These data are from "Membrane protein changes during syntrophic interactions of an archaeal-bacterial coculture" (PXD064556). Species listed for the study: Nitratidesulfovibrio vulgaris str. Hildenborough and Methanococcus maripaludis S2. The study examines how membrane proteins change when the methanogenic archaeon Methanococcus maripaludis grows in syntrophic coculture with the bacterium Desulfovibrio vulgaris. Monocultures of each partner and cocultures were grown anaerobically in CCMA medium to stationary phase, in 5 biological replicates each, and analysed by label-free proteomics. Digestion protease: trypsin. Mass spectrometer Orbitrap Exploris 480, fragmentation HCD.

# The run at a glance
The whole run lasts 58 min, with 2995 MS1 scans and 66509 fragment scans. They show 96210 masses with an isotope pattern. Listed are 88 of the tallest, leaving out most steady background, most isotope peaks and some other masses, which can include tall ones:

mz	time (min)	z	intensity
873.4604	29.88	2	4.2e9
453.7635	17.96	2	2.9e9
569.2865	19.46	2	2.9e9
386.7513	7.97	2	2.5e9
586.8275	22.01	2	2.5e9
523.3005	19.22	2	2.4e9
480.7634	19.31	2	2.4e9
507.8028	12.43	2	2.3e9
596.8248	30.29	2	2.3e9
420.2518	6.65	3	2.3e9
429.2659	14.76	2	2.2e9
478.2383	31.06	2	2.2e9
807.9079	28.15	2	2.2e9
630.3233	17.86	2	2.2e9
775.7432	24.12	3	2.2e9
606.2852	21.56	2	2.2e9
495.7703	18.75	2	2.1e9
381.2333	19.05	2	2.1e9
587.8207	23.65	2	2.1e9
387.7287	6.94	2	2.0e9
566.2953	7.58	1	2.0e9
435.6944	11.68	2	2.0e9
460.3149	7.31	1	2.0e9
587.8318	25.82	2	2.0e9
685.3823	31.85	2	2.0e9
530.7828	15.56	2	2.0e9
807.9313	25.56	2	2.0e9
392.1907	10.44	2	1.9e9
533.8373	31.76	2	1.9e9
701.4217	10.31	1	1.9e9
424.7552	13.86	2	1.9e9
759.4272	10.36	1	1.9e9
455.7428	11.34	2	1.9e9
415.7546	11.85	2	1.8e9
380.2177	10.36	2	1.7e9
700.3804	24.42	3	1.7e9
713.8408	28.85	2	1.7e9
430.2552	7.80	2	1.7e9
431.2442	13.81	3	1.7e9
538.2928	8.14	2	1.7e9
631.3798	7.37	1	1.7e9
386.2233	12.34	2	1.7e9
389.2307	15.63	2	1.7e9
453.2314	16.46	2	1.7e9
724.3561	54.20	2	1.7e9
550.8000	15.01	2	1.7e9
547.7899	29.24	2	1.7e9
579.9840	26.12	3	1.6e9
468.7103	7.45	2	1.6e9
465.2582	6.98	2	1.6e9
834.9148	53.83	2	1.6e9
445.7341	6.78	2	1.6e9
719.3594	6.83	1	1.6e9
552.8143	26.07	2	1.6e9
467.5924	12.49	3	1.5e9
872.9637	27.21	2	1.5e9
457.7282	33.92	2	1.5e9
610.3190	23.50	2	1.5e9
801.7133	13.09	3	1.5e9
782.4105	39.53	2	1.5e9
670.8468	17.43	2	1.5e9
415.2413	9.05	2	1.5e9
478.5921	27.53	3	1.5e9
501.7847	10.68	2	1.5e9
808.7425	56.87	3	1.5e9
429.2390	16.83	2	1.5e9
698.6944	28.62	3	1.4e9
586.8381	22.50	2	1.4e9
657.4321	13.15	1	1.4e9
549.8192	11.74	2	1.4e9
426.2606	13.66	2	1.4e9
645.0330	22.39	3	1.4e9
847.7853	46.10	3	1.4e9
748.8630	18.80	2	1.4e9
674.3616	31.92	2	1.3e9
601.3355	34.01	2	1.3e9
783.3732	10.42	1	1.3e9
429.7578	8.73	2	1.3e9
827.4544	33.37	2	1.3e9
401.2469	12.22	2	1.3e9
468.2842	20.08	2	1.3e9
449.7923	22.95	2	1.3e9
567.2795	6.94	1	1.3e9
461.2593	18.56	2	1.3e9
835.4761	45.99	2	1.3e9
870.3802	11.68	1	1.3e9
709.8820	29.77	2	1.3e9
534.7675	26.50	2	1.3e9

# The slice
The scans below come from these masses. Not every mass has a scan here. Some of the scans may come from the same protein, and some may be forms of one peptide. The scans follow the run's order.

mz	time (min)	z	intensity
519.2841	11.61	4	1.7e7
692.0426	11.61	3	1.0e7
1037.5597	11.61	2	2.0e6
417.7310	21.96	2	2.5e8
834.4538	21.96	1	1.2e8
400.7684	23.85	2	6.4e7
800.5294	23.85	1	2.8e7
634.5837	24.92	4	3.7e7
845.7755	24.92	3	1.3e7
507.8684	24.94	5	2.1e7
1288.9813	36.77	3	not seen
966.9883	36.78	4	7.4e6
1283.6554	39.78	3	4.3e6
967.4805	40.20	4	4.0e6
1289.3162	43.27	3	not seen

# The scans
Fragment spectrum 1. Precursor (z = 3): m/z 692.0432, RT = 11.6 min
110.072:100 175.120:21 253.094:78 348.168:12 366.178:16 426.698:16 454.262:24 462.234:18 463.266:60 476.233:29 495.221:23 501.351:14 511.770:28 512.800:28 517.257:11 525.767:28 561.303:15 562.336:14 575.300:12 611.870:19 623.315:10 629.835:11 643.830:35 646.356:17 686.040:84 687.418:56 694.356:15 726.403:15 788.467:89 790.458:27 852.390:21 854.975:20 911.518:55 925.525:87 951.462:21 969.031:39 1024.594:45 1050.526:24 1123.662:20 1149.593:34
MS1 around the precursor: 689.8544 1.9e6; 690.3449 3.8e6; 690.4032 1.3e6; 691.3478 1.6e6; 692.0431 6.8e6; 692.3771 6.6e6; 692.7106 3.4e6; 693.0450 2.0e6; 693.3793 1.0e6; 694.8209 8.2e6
Fragment assignments: 110.072 = immonium H, 788.467 = y7, 925.525 = y8, 686.040 = parent-H2O^3, 253.094 = b2, 463.266 = y8^2, 687.418 = y6, 911.518 = y16^2, 1024.594 = y9, 969.031 = y17^2, 643.830 = b11^2, 1149.593 = b10, 476.233 = b8^2, 512.800 = y9^2, 525.767 = b9^2, 790.458 = y14^2, 1050.526 = b9, 454.262 = y8-H2O^2, 495.221 = b4, 852.390 = b7, 951.462 = b8, 175.120 = y1, 1123.662 = y10, 854.975 = y15^2, 611.870 = y11^2, 646.356 = y17^3, 426.698 = b7^2, 366.178 = b3, 694.356 = b12^2, 726.403 = y13^2, 501.351 = y4, 562.336 = y10^2, 348.168 = b3-H2O, 575.300 = b10^2, 517.257 = b9-NH3^2, 623.315 = b5
Leading candidate: HDLEKNDVVVHTGEKVVR
Confidence: 0.99
Source protein: Pyridine nucleotide-disulfide oxidoreductase (DVU_3212, Q726E1, Nitratidesulfovibrio vulgaris)

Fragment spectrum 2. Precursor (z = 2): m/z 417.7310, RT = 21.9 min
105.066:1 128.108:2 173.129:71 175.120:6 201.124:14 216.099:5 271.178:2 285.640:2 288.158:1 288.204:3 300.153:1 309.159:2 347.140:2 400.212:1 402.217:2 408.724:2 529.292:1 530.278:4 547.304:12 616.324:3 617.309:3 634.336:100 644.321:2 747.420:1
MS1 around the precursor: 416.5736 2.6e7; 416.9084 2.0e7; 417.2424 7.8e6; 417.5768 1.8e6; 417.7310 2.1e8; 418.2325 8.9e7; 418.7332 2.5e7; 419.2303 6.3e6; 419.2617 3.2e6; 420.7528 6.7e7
Fragment assignments: 634.336 = y5, 173.129 = a2, 201.124 = b2, 547.304 = y4, 175.120 = y1, 216.099 = internal-SQ, 530.278 = y4-NH3, 288.204 = y2, 617.309 = y5-NH3, 616.324 = y5-H2O, 347.140 = internal-SQM, 408.724 = parent-H2O^2, 309.159 = y5-NH3^2, 402.217 = y3-NH3, 271.178 = y2-NH3, 747.420 = y6, 288.158 = b3, 529.292 = y4-H2O
Leading candidate: SLSQMLR
Confidence: 0.99
Source protein: Pyridine nucleotide-disulfide oxidoreductase (DVU_3212, Q726E1, Nitratidesulfovibrio vulgaris)

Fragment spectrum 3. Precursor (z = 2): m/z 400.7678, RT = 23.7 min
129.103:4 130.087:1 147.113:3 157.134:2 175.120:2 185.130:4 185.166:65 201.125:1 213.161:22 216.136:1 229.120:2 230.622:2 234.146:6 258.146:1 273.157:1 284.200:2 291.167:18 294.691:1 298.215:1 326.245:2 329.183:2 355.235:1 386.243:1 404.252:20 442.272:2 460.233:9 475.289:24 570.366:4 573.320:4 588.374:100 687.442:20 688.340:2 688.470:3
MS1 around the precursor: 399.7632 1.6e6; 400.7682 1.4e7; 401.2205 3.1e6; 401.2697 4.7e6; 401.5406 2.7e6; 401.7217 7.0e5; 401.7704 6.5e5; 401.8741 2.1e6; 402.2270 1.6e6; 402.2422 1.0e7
Fragment assignments: 588.374 = y6, 185.166 = a2, 475.289 = y5, 213.161 = b2, 404.252 = y4, 687.442 = y7, 291.167 = y3, 234.146 = y2, 570.366 = y6-H2O, 185.130 = internal-LA, 129.103 = y1-H2O, 147.113 = y1, 329.183 = internal-ALGS, 157.134 = internal-LA-CO, 284.200 = internal-VLA, 326.245 = b3, 386.243 = y4-H2O, 298.215 = internal-LAL, 273.157 = y3-H2O, 130.087 = y1-NH3, 355.235 = internal-LALG, 216.136 = y2-H2O, 294.691 = y6^2, 258.146 = internal-LGS
Leading candidate: LVLALGSK
Confidence: 0.99
Source protein: Pyridine nucleotide-disulfide oxidoreductase (DVU_3212, Q726E1, Nitratidesulfovibrio vulgaris)

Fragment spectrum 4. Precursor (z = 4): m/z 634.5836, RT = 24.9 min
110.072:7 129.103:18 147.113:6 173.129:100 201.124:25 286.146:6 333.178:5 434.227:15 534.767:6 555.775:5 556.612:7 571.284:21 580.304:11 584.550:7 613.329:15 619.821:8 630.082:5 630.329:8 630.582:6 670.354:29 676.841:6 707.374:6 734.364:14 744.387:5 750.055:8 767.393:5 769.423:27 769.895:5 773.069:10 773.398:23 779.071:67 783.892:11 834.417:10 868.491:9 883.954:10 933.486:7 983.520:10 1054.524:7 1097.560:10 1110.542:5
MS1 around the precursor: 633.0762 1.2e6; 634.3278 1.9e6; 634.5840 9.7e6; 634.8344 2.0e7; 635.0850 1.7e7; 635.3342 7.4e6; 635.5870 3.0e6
Fragment assignments: 173.129 = a2, 779.071 = y20^3, 670.354 = y6, 769.423 = y7, 201.124 = b2, 571.284 = y5, 129.103 = y1-H2O, 434.227 = y4, 613.329 = y11^2, 834.417 = b14^2, 883.954 = b15^2, 983.520 = y9, 1097.560 = y10, 868.491 = y8, 630.329 = parent-NH3^4, 750.055 = y19^3, 110.072 = immonium H, 556.612 = b14^3, 933.486 = b16^2, 584.550 = y20^4, 147.113 = y1, 707.374 = y18^3, 630.582 = parent-NH3^4 isotope, 286.146 = y5^2, 534.767 = b9^2, 333.178 = y3, 630.082 = parent-H2O^4
Leading candidate: SLSQMLRHDLEKNDVVVHTGEK
Confidence: 0.99
Source protein: Pyridine nucleotide-disulfide oxidoreductase (DVU_3212, Q726E1, Nitratidesulfovibrio vulgaris)

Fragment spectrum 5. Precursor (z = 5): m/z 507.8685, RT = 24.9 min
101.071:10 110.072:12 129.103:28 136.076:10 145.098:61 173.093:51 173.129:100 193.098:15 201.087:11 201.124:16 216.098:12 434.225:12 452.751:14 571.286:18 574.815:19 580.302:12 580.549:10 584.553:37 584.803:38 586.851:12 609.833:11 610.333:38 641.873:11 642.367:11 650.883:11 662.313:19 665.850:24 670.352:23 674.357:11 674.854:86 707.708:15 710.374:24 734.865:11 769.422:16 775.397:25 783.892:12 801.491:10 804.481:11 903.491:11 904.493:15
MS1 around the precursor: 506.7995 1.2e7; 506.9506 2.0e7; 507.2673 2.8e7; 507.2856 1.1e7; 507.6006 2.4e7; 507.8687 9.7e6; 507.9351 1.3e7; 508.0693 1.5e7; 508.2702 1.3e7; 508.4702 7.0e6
Same neutral mass as scan 4, at another charge and at about the same time. Shared peaks include that scan's b2, y4, y5, y6 and y7.
Fragment assignments: 173.129 = a2, 129.103 = y1-H2O, 670.352 = y6, 571.286 = y5, 769.422 = y7, 201.124 = b2, 110.072 = immonium H, 434.225 = y4, 101.071 = immonium Q
Leading candidate: SLSQMLRHDLEKNDVVVHTGEK
Confidence: 0.60
Alternatives: other 0.40
Source protein: Pyridine nucleotide-disulfide oxidoreductase (DVU_3212, Q726E1, Nitratidesulfovibrio vulgaris), if the peptide is right

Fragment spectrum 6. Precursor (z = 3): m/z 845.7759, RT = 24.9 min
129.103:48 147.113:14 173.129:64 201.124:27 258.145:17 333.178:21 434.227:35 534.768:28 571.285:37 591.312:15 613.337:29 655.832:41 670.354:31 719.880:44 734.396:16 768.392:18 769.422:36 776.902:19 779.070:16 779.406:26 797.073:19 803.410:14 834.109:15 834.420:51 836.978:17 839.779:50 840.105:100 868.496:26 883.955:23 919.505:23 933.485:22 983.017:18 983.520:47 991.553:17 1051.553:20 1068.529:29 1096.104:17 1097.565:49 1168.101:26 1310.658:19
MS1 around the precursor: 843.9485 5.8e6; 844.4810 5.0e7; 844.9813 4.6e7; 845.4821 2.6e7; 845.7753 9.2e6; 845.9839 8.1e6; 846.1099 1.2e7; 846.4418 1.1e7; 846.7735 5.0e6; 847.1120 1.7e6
The same neutral mass as scan 4, in a different charge state and at about the same time. The peaks in common include scan 4's y5, y6, y7, y8, y9, y10, y11^2 and y20^3.
Fragment assignments: 840.105 = parent-NH3^3, 173.129 = a2, 834.420 = b14^2, 839.779 = parent-H2O^3, 1097.565 = y10, 129.103 = y1-H2O, 983.520 = y9, 719.880 = b12^2, 655.832 = b11^2, 571.285 = y5, 769.422 = y7, 434.227 = y4, 670.354 = y6, 613.337 = y11^2, 1068.529 = b9, 534.768 = b9^2, 201.124 = b2, 1168.101 = y20^2, 779.406 = y20^3 isotope, 868.496 = y8, 883.955 = b15^2, 933.485 = b16^2, 333.178 = y3, 1051.553 = b18^2, 1310.658 = b11, 776.902 = b13^2, 768.392 = b13-NH3^2, 983.017 = b17^2, 258.145 = y2-H2O, 779.070 = y20^3, 734.396 = y13^2, 591.312 = b10^2, 147.113 = y1
Leading candidate: SLSQMLRHDLEKNDVVVHTGEK
Confidence: 0.99
Source protein: Pyridine nucleotide-disulfide oxidoreductase (DVU_3212, Q726E1, Nitratidesulfovibrio vulgaris)

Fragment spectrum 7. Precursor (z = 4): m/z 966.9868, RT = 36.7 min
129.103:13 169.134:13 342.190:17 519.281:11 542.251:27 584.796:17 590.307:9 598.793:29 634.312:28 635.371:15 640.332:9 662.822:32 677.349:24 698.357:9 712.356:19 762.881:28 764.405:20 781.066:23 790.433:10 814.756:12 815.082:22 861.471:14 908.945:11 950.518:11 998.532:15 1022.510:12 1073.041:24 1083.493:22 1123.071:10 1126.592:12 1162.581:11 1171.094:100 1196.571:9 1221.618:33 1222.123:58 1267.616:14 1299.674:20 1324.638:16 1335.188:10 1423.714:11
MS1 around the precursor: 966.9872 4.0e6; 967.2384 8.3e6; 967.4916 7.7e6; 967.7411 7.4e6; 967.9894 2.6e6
Fragment assignments: 1171.094 = y22^2, 1222.123 = y23^2 isotope, 1221.618 = y23^2, 662.822 = b13^2, 598.793 = b11^2, 762.881 = b15^2, 634.312 = b12^2, 542.251 = b10^2, 1073.041 = y20^2, 677.349 = y7, 781.066 = y22^3, 1083.493 = b10, 764.405 = b7, 1299.674 = y25^2, 712.356 = b14^2, 342.190 = b3, 1324.638 = b13, 635.371 = b6, 998.532 = y10, 1267.616 = b12, 861.471 = y9, 129.103 = y1-H2O, 1022.510 = y19^2, 1126.592 = y11, 1162.581 = y22-NH3^2, 519.281 = y5, 1423.714 = b14, 908.945 = y17^2, 1335.188 = y26^2, 790.433 = y8, 1196.571 = b11, 640.332 = internal-PVTNLD
Leading candidate: ANRPPVEGM[Oxidation]DLAGVTPVTNLDEAEFVQHAISAGEVSK
Confidence: 0.99
Source protein: Pyridine nucleotide-disulfide oxidoreductase (DVU_3212, Q726E1, Nitratidesulfovibrio vulgaris)

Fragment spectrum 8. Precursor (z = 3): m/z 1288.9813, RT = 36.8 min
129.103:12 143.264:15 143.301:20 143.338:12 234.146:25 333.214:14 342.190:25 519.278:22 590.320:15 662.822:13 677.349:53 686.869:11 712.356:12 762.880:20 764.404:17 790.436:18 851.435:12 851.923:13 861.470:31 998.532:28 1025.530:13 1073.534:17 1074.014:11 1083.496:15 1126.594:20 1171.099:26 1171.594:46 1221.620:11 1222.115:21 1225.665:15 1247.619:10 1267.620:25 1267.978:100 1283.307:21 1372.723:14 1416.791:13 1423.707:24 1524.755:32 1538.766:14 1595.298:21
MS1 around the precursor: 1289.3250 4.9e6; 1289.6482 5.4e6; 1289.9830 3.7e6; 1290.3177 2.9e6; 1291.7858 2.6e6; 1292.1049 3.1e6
Same neutral mass as scan 7, in a different charge state and at about the same time. The peaks in common include scan 7's y5, y7, y8, y9, y10, y11, y22^2 and y23^2.
Fragment assignments: 677.349 = y7, 1171.594 = y22^2 isotope, 1524.755 = b15, 861.470 = y9, 998.532 = y10, 1171.099 = y22^2, 1267.620 = b12, 234.146 = y2, 342.190 = b3, 1423.707 = b14, 519.278 = y5, 1283.307 = parent-NH3^3, 1222.115 = y23^2 isotope, 1126.594 = y11, 762.880 = b15^2, 790.436 = y8, 764.404 = b7, 1073.534 = b21-H2O^2, 1225.665 = y12, 590.320 = y6, 1083.496 = b10, 333.214 = y3, 1372.723 = y13, 662.822 = b13^2, 712.356 = b14^2, 129.103 = y1-H2O, 851.435 = y16^2, 686.869 = y13^2, 1221.620 = y23^2
Leading candidate: ANRPPVEGM[Oxidation]DLAGVTPVTNLDEAEFVQHAISAGEVSK
Confidence: 0.99
Source protein: Pyridine nucleotide-disulfide oxidoreductase (DVU_3212, Q726E1, Nitratidesulfovibrio vulgaris)

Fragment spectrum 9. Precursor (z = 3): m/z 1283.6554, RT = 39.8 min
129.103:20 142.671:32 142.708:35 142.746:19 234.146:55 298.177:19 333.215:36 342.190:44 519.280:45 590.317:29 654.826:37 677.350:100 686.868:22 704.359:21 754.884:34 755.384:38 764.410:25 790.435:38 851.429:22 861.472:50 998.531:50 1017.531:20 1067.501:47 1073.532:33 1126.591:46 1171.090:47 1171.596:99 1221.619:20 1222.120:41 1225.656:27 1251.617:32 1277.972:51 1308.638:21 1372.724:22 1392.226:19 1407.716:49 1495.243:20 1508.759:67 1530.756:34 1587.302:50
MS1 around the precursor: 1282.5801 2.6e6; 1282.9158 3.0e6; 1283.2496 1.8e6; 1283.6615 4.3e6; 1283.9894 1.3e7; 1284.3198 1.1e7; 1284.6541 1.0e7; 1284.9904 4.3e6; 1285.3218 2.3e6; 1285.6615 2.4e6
Against scan 7, this peptide measures about 15.97 Da lighter. The peaks in common include that scan's y5, y7, y8, y9, y10, y11, y22^2 and y23^2. Moved by the same mass, divided by the ion's charge: that scan's b10 to 1067.501, b12 to 1251.617, b13 to 1308.638, b13^2 to 654.826, b14 to 1407.716.
Fragment assignments: 677.350 = y7, 1171.596 = y22^2 isotope, 1508.759 = b15, 234.146 = y2, 1277.972 = parent-NH3^3, 998.531 = y10, 861.472 = y9, 1407.716 = b14, 1067.501 = b10, 1171.090 = y22^2, 1126.591 = y11, 519.280 = y5, 342.190 = b3, 1222.120 = y23^2 isotope, 790.435 = y8, 755.384 = b15^2 isotope, 654.826 = b13^2, 333.215 = y3, 754.884 = b15^2, 1251.617 = b12, 590.317 = y6, 1225.656 = y12, 764.410 = b7, 851.429 = y16^2, 686.868 = y13^2, 1372.724 = y13, 1308.638 = b13, 704.359 = b14^2, 129.103 = y1-H2O, 1221.619 = y23^2, 298.177 = internal-VTP
Leading candidate: ANRPPVEGMDLAGVTPVTNLDEAEFVQHAISAGEVSK
Confidence: 0.99
Source protein: Pyridine nucleotide-disulfide oxidoreductase (DVU_3212, Q726E1, Nitratidesulfovibrio vulgaris)

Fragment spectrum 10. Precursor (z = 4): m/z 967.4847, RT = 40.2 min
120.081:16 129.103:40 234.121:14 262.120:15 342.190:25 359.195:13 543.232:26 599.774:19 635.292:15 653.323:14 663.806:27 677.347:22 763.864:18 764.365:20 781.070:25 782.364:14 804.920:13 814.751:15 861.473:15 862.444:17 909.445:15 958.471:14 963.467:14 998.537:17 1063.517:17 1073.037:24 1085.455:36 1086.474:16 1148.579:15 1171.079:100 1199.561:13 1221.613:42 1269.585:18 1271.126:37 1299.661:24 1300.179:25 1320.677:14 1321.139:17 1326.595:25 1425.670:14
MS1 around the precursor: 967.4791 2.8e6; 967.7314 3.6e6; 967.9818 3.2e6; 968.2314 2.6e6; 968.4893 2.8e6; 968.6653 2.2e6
Fragment assignments: 1171.079 = y22^2, 1221.613 = y23^2, 129.103 = y1-H2O, 1271.126 = y24^2, 342.190 = b3, 781.070 = y22^3, 1073.037 = y20^2, 1299.661 = y25^2, 677.347 = y7, 1063.517 = b30^3, 998.537 = y10, 120.081 = immonium F, 814.751 = y23^3, 861.473 = y9, 1425.670 = b27-NH3^2
Leading candidate: ANRPPVEGM[Oxidation]DLAGVTPVTNLDEAEFVQHAISAGEVSK at M+2
Confidence: 0.70
Alternatives: AN[Deamidated]RPPVEGM[Oxidation]DLAGVTPVTNLDEAEFVQHAISAGEVSK at M+1 0.10; other 0.20
Source protein: Pyridine nucleotide-disulfide oxidoreductase (DVU_3212, Q726E1, Nitratidesulfovibrio vulgaris), if the peptide is right

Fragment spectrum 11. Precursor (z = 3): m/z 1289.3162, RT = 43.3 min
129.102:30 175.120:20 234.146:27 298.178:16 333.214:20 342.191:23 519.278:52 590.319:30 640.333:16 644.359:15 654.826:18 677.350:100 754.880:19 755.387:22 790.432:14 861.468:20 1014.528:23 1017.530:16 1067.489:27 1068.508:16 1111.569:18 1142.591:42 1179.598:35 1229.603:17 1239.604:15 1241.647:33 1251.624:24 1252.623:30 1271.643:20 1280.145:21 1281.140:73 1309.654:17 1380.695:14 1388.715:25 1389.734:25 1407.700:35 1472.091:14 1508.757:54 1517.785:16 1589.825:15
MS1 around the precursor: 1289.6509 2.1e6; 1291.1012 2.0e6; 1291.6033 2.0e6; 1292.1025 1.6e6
Fragment assignments: 677.350 = y7, 1508.757 = b15, 519.278 = y5, 1142.591 = y11, 1407.700 = b14, 1241.647 = y12, 129.102 = y1-H2O, 1252.623 = b12 isotope, 590.319 = y6, 1067.489 = b10, 234.146 = y2, 1388.715 = y13, 1251.624 = b12, 342.191 = b3, 1014.528 = y10, 755.387 = b15^2 isotope, 861.468 = y9, 333.214 = y3, 754.880 = b15^2, 654.826 = b13^2, 1229.603 = y23^2, 640.333 = internal-PVTNLD, 298.178 = internal-VTP, 1517.785 = y14, 790.432 = y8
Leading candidate: ANRPPVEGMDLAGVTPVTNLDEAEFVQH[Oxidation]AISAGEVSK at M+1
Confidence: 0.99
Source protein: Pyridine nucleotide-disulfide oxidoreductase (DVU_3212, Q726E1, Nitratidesulfovibrio vulgaris)

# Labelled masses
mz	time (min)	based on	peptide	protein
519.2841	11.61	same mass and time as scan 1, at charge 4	HDLEKNDVVVHTGEKVVR	Pyridine nucleotide-disulfide oxidoreductase (Q726E1)
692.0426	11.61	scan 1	HDLEKNDVVVHTGEKVVR	Pyridine nucleotide-disulfide oxidoreductase (Q726E1)
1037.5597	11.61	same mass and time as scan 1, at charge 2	HDLEKNDVVVHTGEKVVR	Pyridine nucleotide-disulfide oxidoreductase (Q726E1)
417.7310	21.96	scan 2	SLSQMLR	Pyridine nucleotide-disulfide oxidoreductase (Q726E1)
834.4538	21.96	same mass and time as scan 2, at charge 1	SLSQMLR	Pyridine nucleotide-disulfide oxidoreductase (Q726E1)
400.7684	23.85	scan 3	LVLALGSK	Pyridine nucleotide-disulfide oxidoreductase (Q726E1)
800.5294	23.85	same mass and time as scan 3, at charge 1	LVLALGSK	Pyridine nucleotide-disulfide oxidoreductase (Q726E1)
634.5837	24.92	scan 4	SLSQMLRHDLEKNDVVVHTGEK	Pyridine nucleotide-disulfide oxidoreductase (Q726E1)
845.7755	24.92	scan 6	SLSQMLRHDLEKNDVVVHTGEK	Pyridine nucleotide-disulfide oxidoreductase (Q726E1)
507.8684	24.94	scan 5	SLSQMLRHDLEKNDVVVHTGEK (uncertain)	Pyridine nucleotide-disulfide oxidoreductase (Q726E1), if the peptide is right
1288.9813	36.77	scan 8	ANRPPVEGM[Oxidation]DLAGVTPVTNLDEAEFVQHAISAGEVSK	Pyridine nucleotide-disulfide oxidoreductase (Q726E1)
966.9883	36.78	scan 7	ANRPPVEGM[Oxidation]DLAGVTPVTNLDEAEFVQHAISAGEVSK	Pyridine nucleotide-disulfide oxidoreductase (Q726E1)
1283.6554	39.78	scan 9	ANRPPVEGMDLAGVTPVTNLDEAEFVQHAISAGEVSK	Pyridine nucleotide-disulfide oxidoreductase (Q726E1)
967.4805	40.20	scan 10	ANRPPVEGM[Oxidation]DLAGVTPVTNLDEAEFVQHAISAGEVSK at M+2 (uncertain)	Pyridine nucleotide-disulfide oxidoreductase (Q726E1), if the peptide is right
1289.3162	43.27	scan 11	ANRPPVEGMDLAGVTPVTNLDEAEFVQH[Oxidation]AISAGEVSK at M+1	Pyridine nucleotide-disulfide oxidoreductase (Q726E1)

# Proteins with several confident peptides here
- Scans 1, 2, 3, 4, 6, 7, 8, 9 and 11: 5 peptides of Pyridine nucleotide-disulfide oxidoreductase (DVU_3212, Q726E1, Nitratidesulfovibrio vulgaris). These scans cover residues 116-160 and 202-226 of its 569 residues. Scans 5 and 10 may belong here too.